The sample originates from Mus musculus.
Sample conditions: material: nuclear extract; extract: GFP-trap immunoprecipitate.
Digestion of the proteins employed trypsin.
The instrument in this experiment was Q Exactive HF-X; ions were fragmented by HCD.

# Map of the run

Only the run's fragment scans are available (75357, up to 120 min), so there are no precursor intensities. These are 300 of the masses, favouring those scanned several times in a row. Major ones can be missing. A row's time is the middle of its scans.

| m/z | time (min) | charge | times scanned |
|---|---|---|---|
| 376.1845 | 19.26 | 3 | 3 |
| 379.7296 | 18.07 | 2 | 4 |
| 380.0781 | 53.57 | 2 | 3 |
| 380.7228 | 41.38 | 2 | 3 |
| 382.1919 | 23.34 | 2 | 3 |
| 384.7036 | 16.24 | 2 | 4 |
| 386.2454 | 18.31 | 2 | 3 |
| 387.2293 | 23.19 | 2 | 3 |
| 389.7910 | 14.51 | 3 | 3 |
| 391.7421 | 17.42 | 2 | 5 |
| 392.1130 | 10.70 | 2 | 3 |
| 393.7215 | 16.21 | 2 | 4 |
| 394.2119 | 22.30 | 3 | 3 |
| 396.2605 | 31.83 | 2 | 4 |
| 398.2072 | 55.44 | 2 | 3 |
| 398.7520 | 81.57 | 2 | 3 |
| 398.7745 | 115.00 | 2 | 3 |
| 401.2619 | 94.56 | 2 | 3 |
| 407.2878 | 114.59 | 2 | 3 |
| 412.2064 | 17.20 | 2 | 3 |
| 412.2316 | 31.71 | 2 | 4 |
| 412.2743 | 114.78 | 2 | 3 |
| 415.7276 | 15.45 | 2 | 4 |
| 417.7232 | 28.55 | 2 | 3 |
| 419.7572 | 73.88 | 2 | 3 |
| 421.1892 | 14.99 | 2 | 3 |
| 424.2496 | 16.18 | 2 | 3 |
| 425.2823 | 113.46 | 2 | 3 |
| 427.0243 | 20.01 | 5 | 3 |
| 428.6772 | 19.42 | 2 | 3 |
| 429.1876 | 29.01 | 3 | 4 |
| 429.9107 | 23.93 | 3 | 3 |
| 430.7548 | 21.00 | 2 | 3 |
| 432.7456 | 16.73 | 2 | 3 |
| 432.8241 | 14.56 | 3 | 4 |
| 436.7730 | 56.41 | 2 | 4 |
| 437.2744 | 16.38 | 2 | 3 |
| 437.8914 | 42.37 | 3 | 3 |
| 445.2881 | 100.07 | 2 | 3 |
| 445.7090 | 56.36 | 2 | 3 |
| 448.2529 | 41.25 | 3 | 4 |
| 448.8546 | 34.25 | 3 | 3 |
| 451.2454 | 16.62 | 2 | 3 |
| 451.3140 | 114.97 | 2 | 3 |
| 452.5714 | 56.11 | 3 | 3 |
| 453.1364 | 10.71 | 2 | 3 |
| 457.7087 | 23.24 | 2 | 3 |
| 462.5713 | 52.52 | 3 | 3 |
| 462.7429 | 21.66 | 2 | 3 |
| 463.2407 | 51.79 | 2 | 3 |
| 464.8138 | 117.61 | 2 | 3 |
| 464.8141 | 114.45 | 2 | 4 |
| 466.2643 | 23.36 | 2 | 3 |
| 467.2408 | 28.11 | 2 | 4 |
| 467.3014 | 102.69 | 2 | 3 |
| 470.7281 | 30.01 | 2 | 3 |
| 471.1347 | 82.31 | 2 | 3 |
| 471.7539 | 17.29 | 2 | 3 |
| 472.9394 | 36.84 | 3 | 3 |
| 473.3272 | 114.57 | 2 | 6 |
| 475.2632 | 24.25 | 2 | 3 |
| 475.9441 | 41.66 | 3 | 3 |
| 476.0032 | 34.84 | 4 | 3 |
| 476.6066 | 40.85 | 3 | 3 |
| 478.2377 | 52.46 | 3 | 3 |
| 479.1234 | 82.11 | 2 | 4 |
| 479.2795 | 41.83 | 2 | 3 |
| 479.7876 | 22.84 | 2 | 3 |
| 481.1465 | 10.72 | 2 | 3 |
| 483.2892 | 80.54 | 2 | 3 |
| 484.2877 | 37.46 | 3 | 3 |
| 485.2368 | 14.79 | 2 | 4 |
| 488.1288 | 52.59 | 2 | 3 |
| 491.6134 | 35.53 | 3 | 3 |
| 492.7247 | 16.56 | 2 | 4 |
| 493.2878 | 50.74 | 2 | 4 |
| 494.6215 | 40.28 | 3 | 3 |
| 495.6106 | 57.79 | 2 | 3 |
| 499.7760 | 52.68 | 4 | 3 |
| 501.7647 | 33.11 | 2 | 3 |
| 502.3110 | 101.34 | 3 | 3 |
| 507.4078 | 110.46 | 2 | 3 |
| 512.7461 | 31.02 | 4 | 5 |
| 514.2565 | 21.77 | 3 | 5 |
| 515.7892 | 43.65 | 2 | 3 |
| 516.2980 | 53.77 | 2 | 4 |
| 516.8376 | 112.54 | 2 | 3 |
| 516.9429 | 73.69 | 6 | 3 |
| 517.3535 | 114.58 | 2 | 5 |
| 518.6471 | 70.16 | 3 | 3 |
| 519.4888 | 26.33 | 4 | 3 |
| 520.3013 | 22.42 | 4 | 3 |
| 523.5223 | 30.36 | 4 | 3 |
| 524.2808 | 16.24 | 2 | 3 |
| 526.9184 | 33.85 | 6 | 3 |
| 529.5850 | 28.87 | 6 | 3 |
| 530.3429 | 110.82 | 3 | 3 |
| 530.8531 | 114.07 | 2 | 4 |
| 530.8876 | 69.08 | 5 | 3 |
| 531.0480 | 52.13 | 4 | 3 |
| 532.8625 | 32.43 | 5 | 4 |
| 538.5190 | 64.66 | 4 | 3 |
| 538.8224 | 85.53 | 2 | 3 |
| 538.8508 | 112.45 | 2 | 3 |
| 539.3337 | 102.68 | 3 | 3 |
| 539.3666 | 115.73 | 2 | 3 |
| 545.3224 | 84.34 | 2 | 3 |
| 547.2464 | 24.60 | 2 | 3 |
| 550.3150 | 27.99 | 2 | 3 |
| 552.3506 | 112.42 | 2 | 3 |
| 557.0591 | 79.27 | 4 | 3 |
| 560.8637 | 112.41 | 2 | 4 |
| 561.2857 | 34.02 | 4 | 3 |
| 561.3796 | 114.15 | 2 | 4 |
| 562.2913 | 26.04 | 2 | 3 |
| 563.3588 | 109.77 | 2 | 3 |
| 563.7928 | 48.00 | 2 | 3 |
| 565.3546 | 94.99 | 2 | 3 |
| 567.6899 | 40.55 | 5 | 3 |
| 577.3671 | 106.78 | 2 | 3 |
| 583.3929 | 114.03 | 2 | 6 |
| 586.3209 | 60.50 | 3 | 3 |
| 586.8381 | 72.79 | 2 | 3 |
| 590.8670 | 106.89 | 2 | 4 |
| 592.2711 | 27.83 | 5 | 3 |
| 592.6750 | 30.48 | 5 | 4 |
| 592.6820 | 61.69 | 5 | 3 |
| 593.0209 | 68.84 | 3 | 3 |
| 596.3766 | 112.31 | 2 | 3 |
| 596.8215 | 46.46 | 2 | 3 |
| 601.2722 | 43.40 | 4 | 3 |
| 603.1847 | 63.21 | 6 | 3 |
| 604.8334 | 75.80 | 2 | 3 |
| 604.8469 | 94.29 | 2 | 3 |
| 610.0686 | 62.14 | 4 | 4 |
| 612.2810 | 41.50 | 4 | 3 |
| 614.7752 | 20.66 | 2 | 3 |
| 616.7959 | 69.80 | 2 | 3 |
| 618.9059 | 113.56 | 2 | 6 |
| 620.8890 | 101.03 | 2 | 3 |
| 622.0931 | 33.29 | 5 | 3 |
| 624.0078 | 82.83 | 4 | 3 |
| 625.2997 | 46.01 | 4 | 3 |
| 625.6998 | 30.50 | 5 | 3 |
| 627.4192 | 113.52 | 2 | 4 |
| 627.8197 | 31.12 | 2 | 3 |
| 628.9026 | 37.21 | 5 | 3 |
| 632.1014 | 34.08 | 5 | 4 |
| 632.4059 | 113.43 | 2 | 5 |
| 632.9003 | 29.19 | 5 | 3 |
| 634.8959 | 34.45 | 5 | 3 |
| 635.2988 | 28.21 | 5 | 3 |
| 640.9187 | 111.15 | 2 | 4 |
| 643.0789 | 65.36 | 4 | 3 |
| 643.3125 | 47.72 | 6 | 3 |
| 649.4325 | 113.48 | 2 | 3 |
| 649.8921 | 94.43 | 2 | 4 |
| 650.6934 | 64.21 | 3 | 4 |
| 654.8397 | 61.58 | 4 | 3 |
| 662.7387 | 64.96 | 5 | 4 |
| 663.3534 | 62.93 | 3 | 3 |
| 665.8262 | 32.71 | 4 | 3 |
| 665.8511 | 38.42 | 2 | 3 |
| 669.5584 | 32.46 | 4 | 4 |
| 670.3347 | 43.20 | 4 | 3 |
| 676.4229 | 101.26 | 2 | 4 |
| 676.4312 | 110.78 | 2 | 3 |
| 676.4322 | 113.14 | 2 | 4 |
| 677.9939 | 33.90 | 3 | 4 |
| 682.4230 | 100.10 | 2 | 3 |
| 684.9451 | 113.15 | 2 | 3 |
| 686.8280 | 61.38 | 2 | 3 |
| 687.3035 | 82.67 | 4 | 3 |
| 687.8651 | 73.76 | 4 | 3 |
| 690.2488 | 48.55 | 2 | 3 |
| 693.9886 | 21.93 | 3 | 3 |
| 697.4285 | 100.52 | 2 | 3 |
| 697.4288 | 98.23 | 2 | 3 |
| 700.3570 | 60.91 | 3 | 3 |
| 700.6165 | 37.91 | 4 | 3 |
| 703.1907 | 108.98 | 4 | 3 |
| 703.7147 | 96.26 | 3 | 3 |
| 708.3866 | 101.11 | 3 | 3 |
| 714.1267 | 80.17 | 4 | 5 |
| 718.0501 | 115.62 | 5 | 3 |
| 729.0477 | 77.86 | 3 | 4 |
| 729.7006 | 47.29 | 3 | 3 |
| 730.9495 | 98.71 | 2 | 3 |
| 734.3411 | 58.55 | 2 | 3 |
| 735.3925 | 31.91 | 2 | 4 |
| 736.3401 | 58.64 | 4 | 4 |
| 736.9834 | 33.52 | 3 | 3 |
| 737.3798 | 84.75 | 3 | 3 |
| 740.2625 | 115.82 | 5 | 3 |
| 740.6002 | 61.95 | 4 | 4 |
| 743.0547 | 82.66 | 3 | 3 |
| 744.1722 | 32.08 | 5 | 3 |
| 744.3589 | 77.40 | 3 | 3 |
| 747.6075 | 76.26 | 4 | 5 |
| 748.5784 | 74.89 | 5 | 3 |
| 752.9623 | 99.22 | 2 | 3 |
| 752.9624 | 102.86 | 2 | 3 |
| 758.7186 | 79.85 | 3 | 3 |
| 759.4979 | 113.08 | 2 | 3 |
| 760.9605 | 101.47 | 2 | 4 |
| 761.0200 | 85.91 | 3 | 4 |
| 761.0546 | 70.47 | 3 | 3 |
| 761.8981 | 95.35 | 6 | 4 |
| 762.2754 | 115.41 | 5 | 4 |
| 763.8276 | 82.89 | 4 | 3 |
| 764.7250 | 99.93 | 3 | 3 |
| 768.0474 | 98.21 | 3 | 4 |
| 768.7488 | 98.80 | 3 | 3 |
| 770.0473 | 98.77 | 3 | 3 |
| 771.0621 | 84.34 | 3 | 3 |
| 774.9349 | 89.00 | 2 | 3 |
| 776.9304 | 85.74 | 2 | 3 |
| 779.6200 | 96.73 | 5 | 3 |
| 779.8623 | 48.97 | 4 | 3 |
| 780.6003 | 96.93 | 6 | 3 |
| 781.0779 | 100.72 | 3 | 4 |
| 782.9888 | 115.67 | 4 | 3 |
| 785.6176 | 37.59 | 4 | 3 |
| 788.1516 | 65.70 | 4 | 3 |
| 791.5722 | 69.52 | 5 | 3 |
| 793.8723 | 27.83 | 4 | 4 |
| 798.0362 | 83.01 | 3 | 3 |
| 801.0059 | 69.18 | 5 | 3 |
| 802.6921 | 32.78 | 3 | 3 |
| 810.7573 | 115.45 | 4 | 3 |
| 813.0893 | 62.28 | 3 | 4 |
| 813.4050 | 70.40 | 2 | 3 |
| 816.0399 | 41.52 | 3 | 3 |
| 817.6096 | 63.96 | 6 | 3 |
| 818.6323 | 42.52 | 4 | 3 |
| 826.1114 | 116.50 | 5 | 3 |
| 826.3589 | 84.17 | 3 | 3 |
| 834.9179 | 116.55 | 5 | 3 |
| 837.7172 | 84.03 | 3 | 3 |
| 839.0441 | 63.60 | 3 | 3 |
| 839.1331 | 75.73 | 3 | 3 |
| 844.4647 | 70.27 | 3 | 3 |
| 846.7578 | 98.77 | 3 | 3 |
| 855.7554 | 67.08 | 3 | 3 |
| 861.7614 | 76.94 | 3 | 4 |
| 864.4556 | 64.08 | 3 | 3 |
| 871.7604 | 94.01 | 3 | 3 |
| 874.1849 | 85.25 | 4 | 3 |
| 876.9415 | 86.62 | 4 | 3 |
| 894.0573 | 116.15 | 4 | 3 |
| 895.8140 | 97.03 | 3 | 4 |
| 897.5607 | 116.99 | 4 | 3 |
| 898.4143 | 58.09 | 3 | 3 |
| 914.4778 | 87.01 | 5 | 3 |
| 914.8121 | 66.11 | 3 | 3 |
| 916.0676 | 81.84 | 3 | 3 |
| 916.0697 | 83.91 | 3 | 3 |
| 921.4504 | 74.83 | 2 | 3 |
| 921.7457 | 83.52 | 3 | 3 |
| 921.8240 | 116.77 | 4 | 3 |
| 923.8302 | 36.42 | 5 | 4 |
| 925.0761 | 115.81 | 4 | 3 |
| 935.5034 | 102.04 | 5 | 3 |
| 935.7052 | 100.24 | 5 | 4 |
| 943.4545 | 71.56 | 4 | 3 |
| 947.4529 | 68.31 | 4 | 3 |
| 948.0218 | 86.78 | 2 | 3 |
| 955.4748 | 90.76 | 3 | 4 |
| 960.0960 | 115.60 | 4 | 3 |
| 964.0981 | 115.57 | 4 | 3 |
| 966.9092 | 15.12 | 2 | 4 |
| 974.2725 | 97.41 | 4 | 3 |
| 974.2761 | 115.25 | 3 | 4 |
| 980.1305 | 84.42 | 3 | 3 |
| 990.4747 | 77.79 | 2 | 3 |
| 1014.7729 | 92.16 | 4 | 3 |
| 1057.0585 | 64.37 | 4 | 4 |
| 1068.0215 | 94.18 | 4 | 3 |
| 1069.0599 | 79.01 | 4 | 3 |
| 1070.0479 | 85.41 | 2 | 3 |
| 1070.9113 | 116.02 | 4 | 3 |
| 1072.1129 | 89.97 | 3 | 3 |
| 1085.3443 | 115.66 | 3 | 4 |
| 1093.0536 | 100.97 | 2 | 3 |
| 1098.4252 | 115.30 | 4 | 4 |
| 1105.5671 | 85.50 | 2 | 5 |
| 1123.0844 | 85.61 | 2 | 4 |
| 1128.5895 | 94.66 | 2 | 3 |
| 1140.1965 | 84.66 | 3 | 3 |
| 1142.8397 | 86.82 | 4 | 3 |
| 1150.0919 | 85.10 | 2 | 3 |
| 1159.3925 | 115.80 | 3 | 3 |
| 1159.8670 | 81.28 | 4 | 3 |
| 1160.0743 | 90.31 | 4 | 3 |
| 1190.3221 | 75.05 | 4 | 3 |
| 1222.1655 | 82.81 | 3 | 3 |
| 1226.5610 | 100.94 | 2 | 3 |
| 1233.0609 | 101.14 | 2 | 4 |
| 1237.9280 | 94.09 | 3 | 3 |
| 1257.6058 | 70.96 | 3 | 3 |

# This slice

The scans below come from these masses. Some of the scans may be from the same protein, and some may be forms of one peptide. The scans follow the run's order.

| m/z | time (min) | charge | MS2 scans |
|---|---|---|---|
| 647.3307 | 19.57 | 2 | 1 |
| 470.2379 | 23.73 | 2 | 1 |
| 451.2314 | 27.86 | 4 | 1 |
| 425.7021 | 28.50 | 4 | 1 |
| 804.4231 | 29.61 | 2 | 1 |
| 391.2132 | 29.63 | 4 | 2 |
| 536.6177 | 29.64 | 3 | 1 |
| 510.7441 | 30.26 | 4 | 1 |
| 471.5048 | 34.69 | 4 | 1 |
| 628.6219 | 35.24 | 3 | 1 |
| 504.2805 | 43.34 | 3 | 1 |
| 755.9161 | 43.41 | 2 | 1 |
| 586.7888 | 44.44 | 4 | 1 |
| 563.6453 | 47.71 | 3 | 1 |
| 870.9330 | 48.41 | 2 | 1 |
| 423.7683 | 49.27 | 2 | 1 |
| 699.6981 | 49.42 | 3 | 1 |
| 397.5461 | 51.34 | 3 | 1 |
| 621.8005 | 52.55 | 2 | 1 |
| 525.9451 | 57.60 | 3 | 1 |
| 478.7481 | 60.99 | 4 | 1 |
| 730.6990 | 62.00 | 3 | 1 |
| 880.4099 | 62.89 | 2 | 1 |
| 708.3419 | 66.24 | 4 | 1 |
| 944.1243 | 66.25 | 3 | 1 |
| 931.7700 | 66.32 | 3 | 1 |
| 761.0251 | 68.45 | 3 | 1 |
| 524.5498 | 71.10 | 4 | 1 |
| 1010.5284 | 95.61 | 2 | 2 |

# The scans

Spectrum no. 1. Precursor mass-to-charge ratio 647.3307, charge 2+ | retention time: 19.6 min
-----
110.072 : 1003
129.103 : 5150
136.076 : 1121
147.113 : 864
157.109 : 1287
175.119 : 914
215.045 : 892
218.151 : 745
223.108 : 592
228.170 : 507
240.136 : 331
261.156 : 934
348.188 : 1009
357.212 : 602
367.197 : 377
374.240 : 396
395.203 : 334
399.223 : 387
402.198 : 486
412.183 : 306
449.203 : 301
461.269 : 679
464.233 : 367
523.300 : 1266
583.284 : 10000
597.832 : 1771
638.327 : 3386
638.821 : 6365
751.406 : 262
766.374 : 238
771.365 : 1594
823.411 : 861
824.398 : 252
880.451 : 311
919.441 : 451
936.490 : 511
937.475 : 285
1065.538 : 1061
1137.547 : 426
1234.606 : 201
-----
Call: RQEELDRGYK
Match confidence: confident
Protein: Structural maintenance of chromosomes protein 3 (Smc3, Q9CW03)
What each peak is:
638.821 → precursor-NH3(2+)
129.103 → y1-H2O
638.327 → y5
771.365 → b6
523.300 → y4
136.076 → immonium Y
147.113 → y1
1137.547 → y9
367.197 → y3
464.233 → b7(2+)
880.451 → y7
751.406 → y6

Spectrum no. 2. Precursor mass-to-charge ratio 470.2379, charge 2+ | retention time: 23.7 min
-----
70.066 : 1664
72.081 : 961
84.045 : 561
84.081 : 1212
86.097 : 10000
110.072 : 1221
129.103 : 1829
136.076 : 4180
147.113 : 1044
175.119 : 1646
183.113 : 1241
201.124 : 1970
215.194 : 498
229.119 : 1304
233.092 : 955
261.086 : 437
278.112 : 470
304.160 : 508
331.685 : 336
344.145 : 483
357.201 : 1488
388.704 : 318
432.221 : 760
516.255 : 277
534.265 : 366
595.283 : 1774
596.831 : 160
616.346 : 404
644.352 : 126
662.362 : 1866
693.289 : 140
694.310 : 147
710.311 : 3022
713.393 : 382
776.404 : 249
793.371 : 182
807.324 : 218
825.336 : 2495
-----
Call: YNPRFDK
Match confidence: leaning
Protein: Structural maintenance of chromosomes protein 3 (Smc3, Q9CW03), if the peptide is right
What each peak is:
136.076 → immonium Y
662.362 → y5
129.103 → y1-H2O
70.066 → immonium P
84.081 → immonium K-NH3
147.113 → y1
278.112 → b2
261.086 → b2-NH3
331.685 → y5(2+)
388.704 → y6(2+)
516.255 → PRFD internal
776.404 → y6
793.371 → b6
644.352 → y5-H2O
Likely co-fragmented peptide: LDDYQER/2 at m/z 469.71, with y1 175.119, b2 229.119, y2 304.160, b3 344.145, y3 432.221, y4 595.283, y5 710.311, y6 825.336

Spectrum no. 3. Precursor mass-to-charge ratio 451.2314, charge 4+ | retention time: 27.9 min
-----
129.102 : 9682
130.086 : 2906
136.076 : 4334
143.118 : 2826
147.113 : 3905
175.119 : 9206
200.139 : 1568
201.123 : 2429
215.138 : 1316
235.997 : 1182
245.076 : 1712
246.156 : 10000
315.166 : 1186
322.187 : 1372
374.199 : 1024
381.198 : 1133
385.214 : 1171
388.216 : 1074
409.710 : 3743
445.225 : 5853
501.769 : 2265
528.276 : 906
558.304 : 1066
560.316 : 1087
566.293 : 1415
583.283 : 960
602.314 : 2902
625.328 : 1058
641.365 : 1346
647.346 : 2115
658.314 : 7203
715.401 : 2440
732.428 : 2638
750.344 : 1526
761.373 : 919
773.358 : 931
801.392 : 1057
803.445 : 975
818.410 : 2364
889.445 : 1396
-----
Call: AKDLQDELAGNSEQRK
Match confidence: confident
Protein: Structural maintenance of chromosomes protein 3 (Smc3, Q9CW03)
What each peak is:
129.102 → y1-H2O
445.225 → y8(2+)
147.113 → y1
409.710 → y7(2+)
130.086 → y1-NH3
818.410 → y7
501.769 → y9(2+)
647.346 → y5
200.139 → b2
750.344 → b14(2+)
566.293 → y10(2+)
889.445 → y8
315.166 → b3
381.198 → y6(2+)
560.316 → y4
801.392 → y7-NH3

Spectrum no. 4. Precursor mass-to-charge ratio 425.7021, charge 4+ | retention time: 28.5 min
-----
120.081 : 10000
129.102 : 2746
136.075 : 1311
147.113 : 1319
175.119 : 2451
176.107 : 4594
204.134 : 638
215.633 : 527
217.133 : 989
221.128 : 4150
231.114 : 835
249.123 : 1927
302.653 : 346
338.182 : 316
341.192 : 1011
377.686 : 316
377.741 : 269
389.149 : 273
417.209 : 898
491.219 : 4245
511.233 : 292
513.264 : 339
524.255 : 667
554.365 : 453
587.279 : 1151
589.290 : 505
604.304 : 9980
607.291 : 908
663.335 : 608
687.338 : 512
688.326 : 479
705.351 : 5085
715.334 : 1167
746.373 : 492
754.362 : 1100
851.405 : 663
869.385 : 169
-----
Call: MSTSQNSIPFEHHGK
Match confidence: fairly confident
Protein: Isoform 2 of Casein kinase I isoform delta (Csnk1d, Q9DC28-2)
What each peak is:
120.081 → immonium F
129.102 → y1-H2O
147.113 → y1
754.362 → y6
341.192 → y3
607.291 → y5
417.209 → y7-H2O(2+)
231.114 → y4-NH3(2+)
851.405 → y7
204.134 → y2
589.290 → y5-H2O
377.686 → y6(2+)
389.149 → b4-H2O

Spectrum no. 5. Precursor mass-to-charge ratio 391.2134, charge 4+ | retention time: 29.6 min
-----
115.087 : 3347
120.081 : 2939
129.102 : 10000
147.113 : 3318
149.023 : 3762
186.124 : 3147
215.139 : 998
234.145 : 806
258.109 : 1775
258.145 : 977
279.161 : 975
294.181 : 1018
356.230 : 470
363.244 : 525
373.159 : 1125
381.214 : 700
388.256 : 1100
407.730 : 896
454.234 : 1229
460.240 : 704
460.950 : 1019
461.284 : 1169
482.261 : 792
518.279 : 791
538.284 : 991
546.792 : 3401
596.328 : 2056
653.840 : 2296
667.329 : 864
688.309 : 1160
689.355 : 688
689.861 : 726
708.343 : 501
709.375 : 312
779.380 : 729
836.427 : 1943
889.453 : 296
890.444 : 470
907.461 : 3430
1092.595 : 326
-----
Call: LAADVGKAGAEREFK
Match confidence: confident
Protein: ADP/ATP translocase 2 (Slc25a5, P51881)
What each peak is:
129.102 → y1-H2O
907.461 → y8
546.792 → y10(2+)
147.113 → y1
120.081 → immonium F
653.840 → y12(2+)
596.328 → y11(2+)
836.427 → y7
258.109 → AAD internal
454.234 → y8(2+)
294.181 → y2
538.284 → y10-NH3(2+)
518.279 → y9(2+)
689.861 → y13(2+) iso1
689.355 → y13(2+)
356.230 → VGKA internal
889.453 → y8-H2O

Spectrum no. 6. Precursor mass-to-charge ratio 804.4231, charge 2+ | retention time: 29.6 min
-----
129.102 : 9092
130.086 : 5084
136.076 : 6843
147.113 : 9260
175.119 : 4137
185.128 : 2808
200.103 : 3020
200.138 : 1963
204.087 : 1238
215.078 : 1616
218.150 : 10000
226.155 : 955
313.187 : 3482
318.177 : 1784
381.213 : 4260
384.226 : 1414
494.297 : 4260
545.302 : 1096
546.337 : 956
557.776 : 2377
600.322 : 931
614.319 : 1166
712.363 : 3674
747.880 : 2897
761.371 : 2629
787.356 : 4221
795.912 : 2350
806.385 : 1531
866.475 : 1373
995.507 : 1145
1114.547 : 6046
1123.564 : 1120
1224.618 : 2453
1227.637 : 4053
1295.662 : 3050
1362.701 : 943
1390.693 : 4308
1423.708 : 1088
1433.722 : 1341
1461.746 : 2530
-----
Call: LAQATQERTDLYAK
Match confidence: confident
Protein: Structural maintenance of chromosomes protein 3 (Smc3, Q9CW03)
What each peak is:
218.150 → y2
147.113 → y1
129.102 → y1-H2O
136.076 → immonium Y
1114.547 → b10
130.086 → y1-NH3
1390.693 → b12
381.213 → y3
494.297 → y4
1227.637 → b11
712.363 → y12(2+)
313.187 → b3
1295.662 → y11
200.103 → AQ internal
747.880 → y13(2+)
185.128 → b2
1461.746 → b13
1224.618 → y10
557.776 → b10(2+)
795.912 → precursor-NH3(2+)
200.138 → y2-H2O
384.226 → b4
866.475 → y7
614.319 → b11(2+)
995.507 → y8
1123.564 → y9
1423.708 → y12
1362.701 → a12

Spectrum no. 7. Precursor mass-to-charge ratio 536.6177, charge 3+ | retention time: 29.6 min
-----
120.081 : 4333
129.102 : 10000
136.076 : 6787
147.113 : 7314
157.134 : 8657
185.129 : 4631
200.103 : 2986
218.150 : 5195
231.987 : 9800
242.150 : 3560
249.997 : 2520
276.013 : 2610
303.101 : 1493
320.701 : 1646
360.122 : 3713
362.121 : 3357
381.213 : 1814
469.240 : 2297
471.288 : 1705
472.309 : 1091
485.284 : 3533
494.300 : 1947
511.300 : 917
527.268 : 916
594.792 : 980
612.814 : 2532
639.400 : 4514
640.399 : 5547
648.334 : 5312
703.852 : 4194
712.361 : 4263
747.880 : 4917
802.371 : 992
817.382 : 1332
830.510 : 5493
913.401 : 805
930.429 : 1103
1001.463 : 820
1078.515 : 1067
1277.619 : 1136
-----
Same neutral mass as scan 6, in a different charge state and at about the same time. Recurring here: that scan's b2, y1, y2, y3, y4, y12(2+) and y13(2+).
Call: LAQATQERTDLYAK
Match confidence: confident
Protein: Structural maintenance of chromosomes protein 3 (Smc3, Q9CW03)
What each peak is:
129.102 → y1-H2O
157.134 → a2
147.113 → y1
136.076 → immonium Y
648.334 → y11(2+)
218.150 → y2
747.880 → y13(2+)
185.129 → b2
712.361 → y12(2+)
703.852 → y12-NH3(2+)
200.103 → AQ internal
612.814 → y10(2+)
494.300 → y4
381.213 → y3

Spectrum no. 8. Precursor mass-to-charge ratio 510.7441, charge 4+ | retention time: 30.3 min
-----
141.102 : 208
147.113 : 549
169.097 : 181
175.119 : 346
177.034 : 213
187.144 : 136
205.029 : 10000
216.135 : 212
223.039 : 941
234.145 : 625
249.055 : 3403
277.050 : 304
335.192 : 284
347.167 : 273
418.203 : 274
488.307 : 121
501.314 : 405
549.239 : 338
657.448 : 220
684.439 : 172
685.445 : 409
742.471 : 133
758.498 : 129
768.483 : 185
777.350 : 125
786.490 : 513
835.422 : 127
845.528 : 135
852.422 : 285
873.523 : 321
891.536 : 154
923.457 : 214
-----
Call: RYDGGLDSGFHSVDSGSKR
Match confidence: tentative
Protein: Leucine-rich repeat and calponin homology domain-containing protein 4 (Lrch4, Q921G6), if the peptide is right
What each peak is:
175.119 → y1
549.239 → b5
835.422 → y8
777.350 → b7

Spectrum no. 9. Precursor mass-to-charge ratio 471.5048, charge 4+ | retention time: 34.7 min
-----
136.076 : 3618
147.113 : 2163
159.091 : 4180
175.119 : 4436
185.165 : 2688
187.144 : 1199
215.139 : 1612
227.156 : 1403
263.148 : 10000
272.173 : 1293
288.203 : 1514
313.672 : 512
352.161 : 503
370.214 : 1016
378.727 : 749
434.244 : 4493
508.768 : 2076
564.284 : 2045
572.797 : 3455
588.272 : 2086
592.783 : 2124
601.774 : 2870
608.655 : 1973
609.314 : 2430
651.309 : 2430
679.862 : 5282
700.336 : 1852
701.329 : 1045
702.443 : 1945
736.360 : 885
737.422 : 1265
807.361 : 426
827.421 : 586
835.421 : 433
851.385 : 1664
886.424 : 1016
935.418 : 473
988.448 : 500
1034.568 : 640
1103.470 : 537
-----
Call: RRPDTLQLWQERER
Match confidence: fairly confident
Protein: Leucine-rich repeat and calponin homology domain-containing protein 4 (Lrch4, Q921G6)
What each peak is:
263.148 → b4(2+)
679.862 → y10(2+)
434.244 → b7(2+)
175.119 → y1
159.091 → immonium W
572.797 → y8(2+)
609.314 → b5-NH3
508.768 → y7(2+)
564.284 → y8-NH3(2+)
700.336 → y5-NH3
215.139 → TL internal
187.144 → TL-CO internal
370.214 → b6(2+)
886.424 → y6-NH3
313.672 → b5(2+)

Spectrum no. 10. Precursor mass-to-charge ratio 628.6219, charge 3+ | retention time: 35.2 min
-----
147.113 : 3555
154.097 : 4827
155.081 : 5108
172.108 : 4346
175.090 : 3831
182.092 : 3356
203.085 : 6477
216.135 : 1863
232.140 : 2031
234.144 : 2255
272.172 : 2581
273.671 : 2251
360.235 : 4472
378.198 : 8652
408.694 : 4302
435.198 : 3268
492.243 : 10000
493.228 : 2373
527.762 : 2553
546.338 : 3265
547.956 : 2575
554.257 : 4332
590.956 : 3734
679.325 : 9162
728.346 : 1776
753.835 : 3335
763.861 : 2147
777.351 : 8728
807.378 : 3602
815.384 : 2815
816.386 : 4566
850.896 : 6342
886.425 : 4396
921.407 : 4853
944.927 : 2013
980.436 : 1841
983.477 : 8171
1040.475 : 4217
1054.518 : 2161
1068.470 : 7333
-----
Call: RYDGGLDSGFHSVDSGSK
Match confidence: confident
Protein: Leucine-rich repeat and calponin homology domain-containing protein 4 (Lrch4, Q921G6)
What each peak is:
679.325 → y7
777.351 → b7
378.198 → y4
1068.470 → b10
921.407 → b9
816.386 → y8
554.257 → y11(2+)
408.694 → y8(2+)
1040.475 → a10
147.113 → y1
753.835 → b14(2+)
435.198 → b3
493.228 → y5
234.144 → y2
216.135 → y2-H2O

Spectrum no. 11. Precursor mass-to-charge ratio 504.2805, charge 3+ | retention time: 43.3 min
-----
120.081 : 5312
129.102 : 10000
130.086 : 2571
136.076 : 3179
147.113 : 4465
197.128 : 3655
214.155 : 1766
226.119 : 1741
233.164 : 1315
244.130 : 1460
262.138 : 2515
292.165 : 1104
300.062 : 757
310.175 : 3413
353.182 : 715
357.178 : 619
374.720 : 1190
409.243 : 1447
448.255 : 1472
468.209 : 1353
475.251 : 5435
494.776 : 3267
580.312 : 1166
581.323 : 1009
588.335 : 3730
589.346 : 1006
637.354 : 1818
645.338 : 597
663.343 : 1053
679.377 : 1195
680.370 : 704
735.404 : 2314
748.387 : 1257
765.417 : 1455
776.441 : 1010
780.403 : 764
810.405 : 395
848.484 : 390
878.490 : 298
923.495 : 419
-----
Call: DKYKQIFLGGVDK
Match confidence: confident
Protein: ADP/ATP translocase 2 (Slc25a5, P51881)
What each peak is:
129.102 → y1-H2O
475.251 → y5
120.081 → immonium F
147.113 → y1
588.335 → y6
136.076 → immonium Y
130.086 → y1-NH3
262.138 → y2
735.404 → y7
226.119 → b2-H2O
244.130 → b2
292.165 → KY internal
663.343 → b5
776.441 → b6
645.338 → b5-H2O
923.495 → b7
848.484 → y8

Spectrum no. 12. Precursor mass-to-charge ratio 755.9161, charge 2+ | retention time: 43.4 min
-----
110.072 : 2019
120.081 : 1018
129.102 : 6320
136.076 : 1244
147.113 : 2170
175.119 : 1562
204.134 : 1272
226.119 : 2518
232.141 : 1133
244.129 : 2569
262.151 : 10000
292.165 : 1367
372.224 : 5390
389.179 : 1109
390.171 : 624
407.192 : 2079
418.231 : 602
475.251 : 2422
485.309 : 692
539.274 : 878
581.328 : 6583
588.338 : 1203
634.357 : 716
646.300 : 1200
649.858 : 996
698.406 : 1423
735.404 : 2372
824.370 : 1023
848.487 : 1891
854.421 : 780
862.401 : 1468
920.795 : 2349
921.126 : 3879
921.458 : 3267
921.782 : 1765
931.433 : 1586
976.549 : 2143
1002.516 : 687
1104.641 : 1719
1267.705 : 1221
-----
The same neutral mass as scan 11, in a different charge state and at about the same time. Shared peaks include scan 11's b2, y1, y5, y6, y7 and y8.
Call: DKYKQIFLGGVDK
Match confidence: confident
Protein: ADP/ATP translocase 2 (Slc25a5, P51881)
What each peak is:
129.102 → y1-H2O
244.129 → b2
226.119 → b2-H2O
475.251 → y5
735.404 → y7
147.113 → y1
976.549 → y9
407.192 → b3
848.487 → y8
1104.641 → y10
698.406 → y12(2+)
136.076 → immonium Y
1267.705 → y11
588.338 → y6
389.179 → b3-H2O
120.081 → immonium F
634.357 → y11(2+)
390.171 → b3-NH3
418.231 → y4

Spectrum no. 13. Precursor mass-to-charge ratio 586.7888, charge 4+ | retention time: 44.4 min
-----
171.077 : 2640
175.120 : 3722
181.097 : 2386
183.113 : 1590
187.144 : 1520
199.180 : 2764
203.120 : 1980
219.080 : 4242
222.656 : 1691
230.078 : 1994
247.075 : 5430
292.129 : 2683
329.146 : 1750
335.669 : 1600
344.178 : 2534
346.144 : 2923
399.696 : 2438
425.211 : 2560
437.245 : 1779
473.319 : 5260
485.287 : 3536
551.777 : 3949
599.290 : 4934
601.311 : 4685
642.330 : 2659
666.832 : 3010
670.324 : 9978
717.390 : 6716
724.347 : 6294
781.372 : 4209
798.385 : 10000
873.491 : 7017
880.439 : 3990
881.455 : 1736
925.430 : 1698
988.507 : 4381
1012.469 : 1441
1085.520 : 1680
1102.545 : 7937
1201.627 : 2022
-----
Call: NQREAAQVDMVNDGVEDLRGK
Match confidence: confident
Protein: Glutathione S-transferase P 2 (Gstp2, P46425)
What each peak is:
798.385 → b7
670.324 → b6
1102.545 → y10
717.390 → y6
724.347 → y13(2+)
247.075 → DM internal
473.319 → y4
599.290 → b5
601.311 → y11(2+)
988.507 → y9
219.080 → DM-CO internal
551.777 → y10(2+)
666.832 → y12(2+)
346.144 → VDM internal
642.330 → a6
399.696 → b7(2+)
1201.627 → y11
230.078 → ND internal
437.245 → y8(2+)
329.146 → VND internal
1085.520 → y10-NH3
335.669 → b6(2+)

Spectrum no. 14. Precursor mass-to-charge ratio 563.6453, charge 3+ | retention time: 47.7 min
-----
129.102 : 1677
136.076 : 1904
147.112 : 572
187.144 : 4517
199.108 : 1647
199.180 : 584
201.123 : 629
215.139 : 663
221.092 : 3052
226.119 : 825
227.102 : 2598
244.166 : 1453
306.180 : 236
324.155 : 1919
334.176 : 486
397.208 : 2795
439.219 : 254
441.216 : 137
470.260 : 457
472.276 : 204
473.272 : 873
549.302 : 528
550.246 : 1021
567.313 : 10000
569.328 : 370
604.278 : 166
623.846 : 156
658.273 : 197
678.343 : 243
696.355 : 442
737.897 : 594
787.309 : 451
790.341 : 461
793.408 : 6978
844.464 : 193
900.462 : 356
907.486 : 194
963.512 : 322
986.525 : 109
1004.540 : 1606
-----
Call: TLDLNKPGLYTPQTK
Match confidence: fairly confident
Protein: Kinetochore protein NDC80 homolog (Ndc80, Q9D0F1)
What each peak is:
187.144 → a2
136.076 → immonium Y
129.102 → y1-H2O
1004.540 → y9
473.272 → y4
215.139 → b2
737.897 → y13(2+)
147.112 → y1
549.302 → b10-H2O(2+)
907.486 → y8
623.846 → y11(2+)
986.525 → y9-H2O
Likely co-fragmented peptide: YGIPEPPEPK/2 at m/z 563.79, with b2 221.092, y2 244.166, b3 334.176, y4 470.260, y5 567.313, y6 696.355, y7 793.408, y9 963.512

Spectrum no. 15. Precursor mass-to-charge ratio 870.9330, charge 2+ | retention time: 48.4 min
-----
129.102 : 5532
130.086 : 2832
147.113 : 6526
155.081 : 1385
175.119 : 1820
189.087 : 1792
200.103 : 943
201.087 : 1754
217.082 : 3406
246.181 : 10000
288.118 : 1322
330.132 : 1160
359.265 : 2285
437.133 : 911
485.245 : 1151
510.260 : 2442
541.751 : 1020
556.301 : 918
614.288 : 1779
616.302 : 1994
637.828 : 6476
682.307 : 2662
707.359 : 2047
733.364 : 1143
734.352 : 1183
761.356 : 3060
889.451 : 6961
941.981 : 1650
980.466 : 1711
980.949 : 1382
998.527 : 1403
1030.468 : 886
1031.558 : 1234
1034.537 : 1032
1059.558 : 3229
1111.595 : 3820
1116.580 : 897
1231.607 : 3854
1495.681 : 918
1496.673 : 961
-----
Call: AGAEREFKGLGDC[+47.9847]LVK
Match confidence: fairly confident
Protein: ADP/ATP translocase 2 (Slc25a5, P51881)
What each peak is:
246.181 → y2
889.451 → b8
147.113 → y1
129.102 → y1-H2O
1231.607 → b12
1059.558 → b10
761.356 → b7
130.086 → y1-NH3
682.307 → y6
510.260 → y4
359.265 → y3
616.302 → b12(2+)
614.288 → b6
201.087 → AE internal
1031.558 → a10
485.245 → b5
733.364 → a7
1496.673 → b14 iso1
200.103 → b3
1495.681 → b14
437.133 → LGDC[+47.9847] internal
1116.580 → b11

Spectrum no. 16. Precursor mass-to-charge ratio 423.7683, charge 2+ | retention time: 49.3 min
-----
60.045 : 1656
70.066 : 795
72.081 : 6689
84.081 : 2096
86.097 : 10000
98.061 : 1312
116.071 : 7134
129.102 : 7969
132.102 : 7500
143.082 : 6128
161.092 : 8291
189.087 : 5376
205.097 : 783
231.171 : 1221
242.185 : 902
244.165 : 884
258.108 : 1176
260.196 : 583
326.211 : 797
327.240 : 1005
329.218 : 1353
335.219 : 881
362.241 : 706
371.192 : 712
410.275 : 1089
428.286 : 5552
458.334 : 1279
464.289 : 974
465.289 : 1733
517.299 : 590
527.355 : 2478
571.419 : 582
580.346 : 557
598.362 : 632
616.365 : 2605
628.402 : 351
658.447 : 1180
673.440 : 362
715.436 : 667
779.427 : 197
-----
Call: STSLKVVL
Match confidence: confident
Protein: TAR DNA-binding protein 43 (Tardbp, Q6VYI4)
What each peak is:
86.097 → immonium L/I
161.092 → a2
132.102 → y1
72.081 → immonium V
428.286 → SLKV internal
189.087 → b2
616.365 → b6
84.081 → immonium K-NH3
60.045 → a1
329.218 → SLK internal
458.334 → y4
231.171 → y2
658.447 → y6
258.108 → b3-H2O
327.240 → KVV internal
242.185 → LK internal
371.192 → b4-H2O
715.436 → b7
598.362 → b6-H2O
517.299 → b5
571.419 → y5

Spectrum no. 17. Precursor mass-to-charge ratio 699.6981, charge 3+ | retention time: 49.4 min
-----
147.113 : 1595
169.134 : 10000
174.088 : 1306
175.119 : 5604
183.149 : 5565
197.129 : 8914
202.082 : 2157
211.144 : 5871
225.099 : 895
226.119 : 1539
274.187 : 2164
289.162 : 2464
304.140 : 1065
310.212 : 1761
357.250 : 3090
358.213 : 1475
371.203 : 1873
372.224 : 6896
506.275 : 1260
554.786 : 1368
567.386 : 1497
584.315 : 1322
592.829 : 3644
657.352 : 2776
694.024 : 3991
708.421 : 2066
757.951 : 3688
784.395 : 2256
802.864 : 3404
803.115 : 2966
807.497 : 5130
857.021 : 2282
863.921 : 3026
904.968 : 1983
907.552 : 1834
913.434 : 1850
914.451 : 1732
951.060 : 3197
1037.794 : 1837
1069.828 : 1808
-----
Call: RVDALNDEIRQLQQENR
Match confidence: fairly confident
Protein: Structural maintenance of chromosomes protein 3 (Smc3, Q9CW03)
What each peak is:
175.119 → y1
694.024 → precursor-NH3(3+)
592.829 → y9(2+)
657.352 → y10(2+)
289.162 → y2
784.395 → b7
904.968 → b15(2+)
371.203 → b3
913.434 → b8
584.315 → y9-NH3(2+)

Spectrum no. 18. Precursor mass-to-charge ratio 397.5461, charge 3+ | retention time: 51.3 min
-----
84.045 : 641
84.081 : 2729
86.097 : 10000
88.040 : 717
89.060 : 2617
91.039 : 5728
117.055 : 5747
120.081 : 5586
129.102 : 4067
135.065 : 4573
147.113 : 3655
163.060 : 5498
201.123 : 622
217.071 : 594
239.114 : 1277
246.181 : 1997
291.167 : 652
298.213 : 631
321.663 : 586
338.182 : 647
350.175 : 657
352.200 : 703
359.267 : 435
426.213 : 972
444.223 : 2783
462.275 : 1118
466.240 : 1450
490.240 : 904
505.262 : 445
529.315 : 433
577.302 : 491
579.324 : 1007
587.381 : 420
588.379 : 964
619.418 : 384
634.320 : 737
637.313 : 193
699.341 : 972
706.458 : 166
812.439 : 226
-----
Relative to scan 15, this peptide measures about 550.23 Da lighter. The peaks in common include scan 15's y1, y2 and y3.
Call: [-18.0106]-EFKGLGDCLVK
Match confidence: leaning
Protein: ADP/ATP translocase 2 (Slc25a5, P51881), if the peptide is right
What each peak is:
86.097 → immonium L/I
120.081 → immonium F
129.102 → y1-H2O
147.113 → y1
444.223 → b4
84.081 → immonium K-NH3
246.181 → y2
462.275 → y4
426.213 → b4-H2O
634.320 → y6
88.040 → immonium D
84.045 → a1
577.302 → y5
359.267 → y3

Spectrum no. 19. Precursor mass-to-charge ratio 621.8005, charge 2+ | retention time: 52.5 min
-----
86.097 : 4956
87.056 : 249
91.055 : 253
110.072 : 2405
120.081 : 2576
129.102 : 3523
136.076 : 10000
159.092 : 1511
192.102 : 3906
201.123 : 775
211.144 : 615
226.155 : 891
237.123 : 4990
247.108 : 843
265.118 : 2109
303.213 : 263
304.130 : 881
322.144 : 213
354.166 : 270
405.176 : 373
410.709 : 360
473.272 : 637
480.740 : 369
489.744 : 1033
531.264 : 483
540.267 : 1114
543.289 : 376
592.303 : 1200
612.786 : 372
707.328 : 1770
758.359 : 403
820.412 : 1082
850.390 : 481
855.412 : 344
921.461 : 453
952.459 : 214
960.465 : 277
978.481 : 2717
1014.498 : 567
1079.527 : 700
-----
Call: YTGTLDCWRK
Match confidence: confident
Protein: ADP/ATP translocase 2 (Slc25a5, P51881) (or a close relative)
What each peak is:
136.076 → immonium Y
237.123 → a2
86.097 → immonium L/I
129.102 → y1-H2O
978.481 → y8
265.118 → b2
707.328 → y5
159.092 → immonium W
592.303 → y4
540.267 → y9(2+)
820.412 → y6
489.744 → y8(2+)
304.130 → b3-H2O
247.108 → b2-H2O
1079.527 → y9
531.264 → y9-H2O(2+)
921.461 → y7
405.176 → b4-H2O
480.740 → y8-H2O(2+)
410.709 → y6(2+)
960.465 → y8-H2O
354.166 → y5(2+)
303.213 → y2

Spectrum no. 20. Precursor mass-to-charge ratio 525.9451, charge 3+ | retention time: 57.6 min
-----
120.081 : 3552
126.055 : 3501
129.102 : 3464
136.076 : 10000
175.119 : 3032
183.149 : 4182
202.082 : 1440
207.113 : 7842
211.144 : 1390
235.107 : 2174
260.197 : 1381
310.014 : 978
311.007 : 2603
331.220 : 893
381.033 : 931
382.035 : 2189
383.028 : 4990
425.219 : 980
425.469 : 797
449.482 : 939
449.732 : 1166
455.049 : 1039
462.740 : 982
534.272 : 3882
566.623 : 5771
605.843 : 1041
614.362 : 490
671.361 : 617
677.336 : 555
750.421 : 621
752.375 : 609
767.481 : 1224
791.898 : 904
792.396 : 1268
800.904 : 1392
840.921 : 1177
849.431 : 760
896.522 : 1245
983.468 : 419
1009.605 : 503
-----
Call: AYMSNLESHLAVLK
Match confidence: fairly confident
Protein: Kinetochore protein NDC80 homolog (Ndc80, Q9D0F1)
What each peak is:
136.076 → immonium Y
207.113 → a2
129.102 → y1-H2O
235.107 → b2
260.197 → y2
896.522 → y8
767.481 → y7
605.843 → y11(2+)
671.361 → y12(2+)
1009.605 → y9

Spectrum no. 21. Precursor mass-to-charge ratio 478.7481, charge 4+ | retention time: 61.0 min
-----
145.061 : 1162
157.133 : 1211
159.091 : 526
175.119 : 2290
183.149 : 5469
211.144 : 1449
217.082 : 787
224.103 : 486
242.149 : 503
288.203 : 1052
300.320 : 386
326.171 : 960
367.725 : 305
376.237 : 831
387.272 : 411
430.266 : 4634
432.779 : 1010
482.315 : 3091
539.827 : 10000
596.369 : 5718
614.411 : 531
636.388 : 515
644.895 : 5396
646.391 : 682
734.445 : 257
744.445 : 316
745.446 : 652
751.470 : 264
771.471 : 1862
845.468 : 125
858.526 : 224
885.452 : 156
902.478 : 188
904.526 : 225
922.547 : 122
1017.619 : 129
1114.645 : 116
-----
Call: DEGSKAFFKGAWSNVLR
Match confidence: fairly confident
Protein: ADP/ATP translocase 2 (Slc25a5, P51881)
What each peak is:
175.119 → y1
288.203 → y2
217.082 → a2
159.091 → immonium W
387.272 → y3
902.478 → y8
885.452 → y8-NH3
845.468 → y7

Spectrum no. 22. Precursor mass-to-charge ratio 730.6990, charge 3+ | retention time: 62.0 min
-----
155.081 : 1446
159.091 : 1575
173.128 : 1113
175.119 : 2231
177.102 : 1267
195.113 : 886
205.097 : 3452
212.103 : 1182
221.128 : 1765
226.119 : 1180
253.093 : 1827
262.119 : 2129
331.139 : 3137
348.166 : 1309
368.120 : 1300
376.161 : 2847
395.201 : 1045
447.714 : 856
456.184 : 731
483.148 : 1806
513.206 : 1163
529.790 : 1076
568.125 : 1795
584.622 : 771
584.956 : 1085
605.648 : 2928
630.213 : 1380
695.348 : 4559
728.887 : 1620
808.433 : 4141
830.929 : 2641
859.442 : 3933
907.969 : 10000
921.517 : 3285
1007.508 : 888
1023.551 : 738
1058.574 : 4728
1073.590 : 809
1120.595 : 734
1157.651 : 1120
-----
Call: FGGNPGGFGNQVHLISNVYGR
Match confidence: confident
Protein: TAR DNA-binding protein 43 (Tardbp, Q6VYI4)
What each peak is:
907.969 → y17(2+)
1058.574 → y9
695.348 → y6
808.433 → y7
859.442 → y16(2+)
205.097 → b2
921.517 → y8
376.161 → b4
830.929 → y15(2+)
175.119 → y1
262.119 → b3
728.887 → y13(2+)
155.081 → PG internal
348.166 → a4
177.102 → a2
212.103 → NP internal
513.206 → b6-NH3
1157.651 → y10
529.790 → y9(2+)
395.201 → y3
456.184 → b5-NH3

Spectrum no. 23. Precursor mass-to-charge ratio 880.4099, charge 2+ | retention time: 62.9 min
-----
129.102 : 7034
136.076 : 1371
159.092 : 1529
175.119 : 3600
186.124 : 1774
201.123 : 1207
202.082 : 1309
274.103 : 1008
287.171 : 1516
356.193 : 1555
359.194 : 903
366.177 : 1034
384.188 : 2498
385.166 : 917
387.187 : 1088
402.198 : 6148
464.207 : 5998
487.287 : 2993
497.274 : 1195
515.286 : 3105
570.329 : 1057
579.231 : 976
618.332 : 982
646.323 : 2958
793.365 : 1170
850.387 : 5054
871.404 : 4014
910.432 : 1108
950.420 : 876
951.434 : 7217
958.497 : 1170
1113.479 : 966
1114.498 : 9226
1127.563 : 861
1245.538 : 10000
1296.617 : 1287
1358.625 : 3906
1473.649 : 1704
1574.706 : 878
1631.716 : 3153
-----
Call: KGTDIMYTGTLDCWR
Match confidence: confident
Protein: ADP/ATP translocase 2 (Slc25a5, P51881)
What each peak is:
1245.538 → y10
1114.498 → y9
951.434 → y8
402.198 → b4
464.207 → y3
850.387 → y7
871.404 → precursor-H2O(2+)
1358.625 → y11
175.119 → y1
1631.716 → y14
515.286 → b5
487.287 → a5
646.323 → b6
384.188 → b4-H2O
186.124 → b2
1473.649 → y12
159.092 → immonium W
287.171 → b3
136.076 → immonium Y
1296.617 → b12
497.274 → b5-H2O
793.365 → y6
910.432 → b8
387.187 → GTDI internal
274.103 → GTD internal
618.332 → a6
579.231 → y4
1574.706 → y13
950.420 → b9-NH3

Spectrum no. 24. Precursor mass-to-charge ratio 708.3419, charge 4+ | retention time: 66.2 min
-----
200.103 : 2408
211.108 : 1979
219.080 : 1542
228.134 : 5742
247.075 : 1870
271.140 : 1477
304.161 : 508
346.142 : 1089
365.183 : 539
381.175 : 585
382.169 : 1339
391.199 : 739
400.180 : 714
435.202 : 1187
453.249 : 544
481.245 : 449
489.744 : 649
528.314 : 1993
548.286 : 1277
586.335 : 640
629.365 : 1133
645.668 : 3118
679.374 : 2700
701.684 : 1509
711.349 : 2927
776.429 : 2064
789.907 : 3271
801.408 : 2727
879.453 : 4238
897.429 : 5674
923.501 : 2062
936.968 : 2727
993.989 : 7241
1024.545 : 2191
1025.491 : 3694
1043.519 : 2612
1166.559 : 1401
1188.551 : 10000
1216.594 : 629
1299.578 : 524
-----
Call: EAAQVDMVNDGVEDLRGKYGTMIYR
Match confidence: fairly confident
Protein: Glutathione S-transferase P 2 (Gstp2, P46425)
What each peak is:
993.989 → y17(2+)
879.453 → y15(2+)
801.408 → y13(2+)
936.968 → y16(2+)
679.374 → y11(2+)
1043.519 → y18(2+)
271.140 → AAQ internal
1166.559 → y20(2+)
382.169 → b4-H2O
346.142 → VDM internal
400.180 → b4
453.249 → y11(3+)
481.245 → b5-H2O
Likely co-fragmented peptide: VQYQWYLMER/2 at m/z 708.34, with b2 228.134, y2 304.161, b3 391.199, y3 435.202, y4 548.286, y5 711.349, y6 897.429, y7 1025.491, y8 1188.551

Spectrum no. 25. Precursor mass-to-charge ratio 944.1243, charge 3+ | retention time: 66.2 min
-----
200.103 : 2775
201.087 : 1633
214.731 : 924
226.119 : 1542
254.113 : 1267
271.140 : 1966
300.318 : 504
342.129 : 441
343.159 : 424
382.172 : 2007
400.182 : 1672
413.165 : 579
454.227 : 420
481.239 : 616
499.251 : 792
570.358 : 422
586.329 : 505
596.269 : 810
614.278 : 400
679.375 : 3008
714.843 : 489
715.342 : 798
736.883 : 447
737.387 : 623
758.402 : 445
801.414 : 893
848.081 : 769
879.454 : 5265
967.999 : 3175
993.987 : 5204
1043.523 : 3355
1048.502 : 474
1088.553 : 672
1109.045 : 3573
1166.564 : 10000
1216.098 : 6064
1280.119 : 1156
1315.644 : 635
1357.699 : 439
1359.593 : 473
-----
The same neutral mass as scan 24, in a different charge state and at about the same time. Recurring here: scan 24's b4, y11(2+), y13(2+), y15(2+), y17(2+), y18(2+) and y20(2+).
Call: EAAQVDMVNDGVEDLRGKYGTMIYR
Match confidence: confident
Protein: Glutathione S-transferase P 2 (Gstp2, P46425)
What each peak is:
1166.564 → y20(2+)
1216.098 → y21(2+)
879.454 → y15(2+)
993.987 → y17(2+)
1109.045 → y19(2+)
1043.523 → y18(2+)
679.375 → y11(2+)
200.103 → AQ internal
382.172 → b4-H2O
271.140 → AAQ internal
400.182 → b4
201.087 → b2
254.113 → b3-H2O
1280.119 → y22(2+)
801.414 → y13(2+)
596.269 → b6-H2O
499.251 → b5
1088.553 → y9
1315.644 → y23(2+)
737.387 → y12(2+) iso1
481.239 → b5-H2O
736.883 → y12(2+)
343.159 → QVD internal
614.278 → b6

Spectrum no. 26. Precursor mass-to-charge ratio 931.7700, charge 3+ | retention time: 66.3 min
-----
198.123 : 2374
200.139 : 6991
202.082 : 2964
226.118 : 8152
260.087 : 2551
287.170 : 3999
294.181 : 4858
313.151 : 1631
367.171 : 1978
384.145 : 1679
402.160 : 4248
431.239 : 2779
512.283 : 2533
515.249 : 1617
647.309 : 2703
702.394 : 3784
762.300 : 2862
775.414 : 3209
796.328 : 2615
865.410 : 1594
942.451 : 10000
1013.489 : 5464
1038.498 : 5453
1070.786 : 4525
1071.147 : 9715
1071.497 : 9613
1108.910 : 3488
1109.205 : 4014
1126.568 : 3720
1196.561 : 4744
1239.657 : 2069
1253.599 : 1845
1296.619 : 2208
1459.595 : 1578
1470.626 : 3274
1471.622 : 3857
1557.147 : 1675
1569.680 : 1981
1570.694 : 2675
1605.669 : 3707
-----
Call: SNSLDEEIGRVEQECETVKQENTR
Match confidence: tentative
Protein: Kinetochore protein NDC80 homolog (Ndc80, Q9D0F1), if the peptide is right
What each peak is:
1196.561 → y20(2+)
775.414 → y6
202.082 → b2
647.309 → y5
1570.694 → b14-NH3 iso1
1296.619 → y22(2+)
1569.680 → b14-NH3

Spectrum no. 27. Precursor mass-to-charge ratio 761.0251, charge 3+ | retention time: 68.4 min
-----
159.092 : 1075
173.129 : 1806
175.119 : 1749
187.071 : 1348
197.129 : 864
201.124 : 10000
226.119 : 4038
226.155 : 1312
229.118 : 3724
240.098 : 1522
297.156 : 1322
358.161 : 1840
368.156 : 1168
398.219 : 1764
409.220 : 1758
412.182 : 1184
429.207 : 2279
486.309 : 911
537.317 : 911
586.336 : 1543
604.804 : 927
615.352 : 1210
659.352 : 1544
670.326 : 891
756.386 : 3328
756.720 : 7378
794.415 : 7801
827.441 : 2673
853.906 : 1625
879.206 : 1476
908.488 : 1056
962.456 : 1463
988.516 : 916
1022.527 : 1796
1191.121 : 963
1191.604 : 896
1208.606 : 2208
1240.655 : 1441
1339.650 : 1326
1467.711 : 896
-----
Call: DLEAEQQQMWNEELKYAR
Match confidence: confident
Protein: Kinetochore protein NDC80 homolog (Ndc80, Q9D0F1)
What each peak is:
201.124 → a2
229.118 → b2
1208.606 → y9
358.161 → b3
1022.527 → y8
409.220 → y3
175.119 → y1
853.906 → y13-NH3(2+)
962.456 → y15(2+)
1339.650 → y10
159.092 → immonium W
908.488 → y7
604.804 → y9(2+)
537.317 → y4
1467.711 → y11
670.326 → y10(2+)

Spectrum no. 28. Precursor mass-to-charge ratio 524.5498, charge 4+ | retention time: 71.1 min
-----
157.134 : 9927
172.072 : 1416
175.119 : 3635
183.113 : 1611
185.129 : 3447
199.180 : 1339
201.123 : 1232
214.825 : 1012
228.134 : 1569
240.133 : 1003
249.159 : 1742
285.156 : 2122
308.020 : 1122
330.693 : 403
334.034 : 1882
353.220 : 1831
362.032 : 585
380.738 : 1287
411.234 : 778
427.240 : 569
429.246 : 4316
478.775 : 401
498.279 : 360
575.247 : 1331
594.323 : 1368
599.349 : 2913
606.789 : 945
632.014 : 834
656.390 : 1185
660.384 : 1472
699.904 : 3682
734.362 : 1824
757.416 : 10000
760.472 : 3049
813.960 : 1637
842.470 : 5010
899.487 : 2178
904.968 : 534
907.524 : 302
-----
Call: AILNGIDSINKVLEHFRR
Match confidence: confident
Protein: Structural maintenance of chromosomes protein 3 (Smc3, Q9CW03)
What each peak is:
757.416 → y12(2+)
157.134 → a2
842.470 → y14(2+)
429.246 → y6(2+)
699.904 → y11(2+)
175.119 → y1
185.129 → b2
899.487 → y15(2+)
285.156 → LNG internal
813.960 → y13(2+)
183.113 → SI-H2O internal
228.134 → LN internal
172.072 → NG internal
201.123 → SI internal
656.390 → y10(2+)
478.775 → y7(2+)

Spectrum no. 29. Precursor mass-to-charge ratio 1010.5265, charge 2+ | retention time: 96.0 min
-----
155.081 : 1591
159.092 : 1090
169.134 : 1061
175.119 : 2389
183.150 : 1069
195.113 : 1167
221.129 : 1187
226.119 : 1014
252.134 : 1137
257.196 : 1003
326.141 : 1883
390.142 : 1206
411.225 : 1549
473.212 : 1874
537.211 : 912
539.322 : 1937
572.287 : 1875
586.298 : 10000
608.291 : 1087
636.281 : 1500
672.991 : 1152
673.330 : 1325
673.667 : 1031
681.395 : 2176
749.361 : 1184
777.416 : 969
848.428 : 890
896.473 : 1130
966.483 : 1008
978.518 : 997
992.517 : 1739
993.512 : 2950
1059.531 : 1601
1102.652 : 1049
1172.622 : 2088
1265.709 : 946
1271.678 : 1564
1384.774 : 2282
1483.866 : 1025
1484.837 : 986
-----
Call: GM[+15.9949]GGAFVLVLYDEIKKYT
Match confidence: confident
Protein: ADP/ATP translocase 2 (Slc25a5, P51881)
What each peak is:
1384.774 → y11
1172.622 → y9
539.322 → y4
473.212 → b6-CH4SO
1059.531 → y8
1271.678 → y10
411.225 → y3
636.281 → b7
390.142 → b5
749.361 → b8
896.473 → y7
608.291 → a7
1483.866 → y12
537.211 → b6
848.428 → b9

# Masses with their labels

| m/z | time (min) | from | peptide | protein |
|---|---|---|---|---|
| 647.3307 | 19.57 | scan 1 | RQEELDRGYK | Smc3 |
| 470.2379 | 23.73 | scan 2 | YNPRFDK (uncertain) | Smc3, if the peptide is right |
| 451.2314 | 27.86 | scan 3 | AKDLQDELAGNSEQRK | Smc3 |
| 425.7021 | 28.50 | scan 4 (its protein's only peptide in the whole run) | MSTSQNSIPFEHHGK | Csnk1d (rests on one peptide) |
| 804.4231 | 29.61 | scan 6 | LAQATQERTDLYAK | Smc3 |
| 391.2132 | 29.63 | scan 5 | LAADVGKAGAEREFK | Slc25a5 |
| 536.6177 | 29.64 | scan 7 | LAQATQERTDLYAK | Smc3 |
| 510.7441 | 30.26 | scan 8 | RYDGGLDSGFHSVDSGSKR (uncertain) | Lrch4, if the peptide is right |
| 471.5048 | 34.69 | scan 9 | RRPDTLQLWQERER | Lrch4 |
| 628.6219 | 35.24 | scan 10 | RYDGGLDSGFHSVDSGSK | Lrch4 |
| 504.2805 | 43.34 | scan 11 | DKYKQIFLGGVDK | Slc25a5 |
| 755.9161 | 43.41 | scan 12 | DKYKQIFLGGVDK | Slc25a5 |
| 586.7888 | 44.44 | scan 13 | NQREAAQVDMVNDGVEDLRGK | Gstp2 |
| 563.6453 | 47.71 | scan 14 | TLDLNKPGLYTPQTK | Ndc80 |
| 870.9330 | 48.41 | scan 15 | AGAEREFKGLGDC[+47.9847]LVK | Slc25a5 |
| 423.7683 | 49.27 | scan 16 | STSLKVVL | Tardbp |
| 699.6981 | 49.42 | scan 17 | RVDALNDEIRQLQQENR | Smc3 |
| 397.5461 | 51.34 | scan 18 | [-18.0106]-EFKGLGDCLVK (uncertain) | Slc25a5, if the peptide is right |
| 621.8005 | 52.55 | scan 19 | YTGTLDCWRK | Slc25a5 (or a close relative) |
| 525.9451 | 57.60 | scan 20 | AYMSNLESHLAVLK | Ndc80 |
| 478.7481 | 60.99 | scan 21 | DEGSKAFFKGAWSNVLR | Slc25a5 |
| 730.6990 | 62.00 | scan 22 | FGGNPGGFGNQVHLISNVYGR | Tardbp |
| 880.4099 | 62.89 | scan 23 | KGTDIMYTGTLDCWR | Slc25a5 |
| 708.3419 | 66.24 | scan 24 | EAAQVDMVNDGVEDLRGKYGTMIYR | Gstp2 |
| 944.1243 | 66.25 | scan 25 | EAAQVDMVNDGVEDLRGKYGTMIYR | Gstp2 |
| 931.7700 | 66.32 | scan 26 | SNSLDEEIGRVEQECETVKQENTR (uncertain) | Ndc80, if the peptide is right |
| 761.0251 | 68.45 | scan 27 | DLEAEQQQMWNEELKYAR | Ndc80 |
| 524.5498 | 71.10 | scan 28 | AILNGIDSINKVLEHFRR | Smc3 |
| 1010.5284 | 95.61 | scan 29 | GM[+15.9949]GGAFVLVLYDEIKKYT | Slc25a5 |

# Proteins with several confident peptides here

- Scans 1, 3, 6, 7, 17 and 28: 5 peptides of Structural maintenance of chromosomes protein 3 (Smc3, Q9CW03). These scans cover residues 309-324, 365-378, 504-521, 796-812 and 1003-1012 of its 1217 residues. Scan 2 may belong here too.
- Scans 5, 11, 12, 15, 19, 21, 23 and 29: 7 peptides of ADP/ATP translocase 2 (Slc25a5, P51881). These scans cover residues 93-105, 141-163, 245-260 and 264-298 of its 298 residues. 1 of the peptides could also come from a close relative. Scan 18 may belong here too.
- Scans 9 and 10: 2 peptides of Leucine-rich repeat and calponin homology domain-containing protein 4 (Lrch4, Q921G6). These scans cover residues 293-310 and 403-416 of its 680 residues. Scan 8 may belong here too.
- Scans 13, 24 and 25: 2 peptides of Glutathione S-transferase P 2 (Gstp2, P46425). These scans cover residues 83-110 of its 210 residues.
- Scans 14, 20 and 27: 3 peptides of Kinetochore protein NDC80 homolog (Ndc80, Q9D0F1). These scans cover residues 21-35, 312-325 and 386-403 of its 642 residues. Scan 26 may belong here too.
- Scans 16 and 22: 2 peptides of TAR DNA-binding protein 43 (Tardbp, Q6VYI4). These scans cover residues 276-304 of its 304 residues.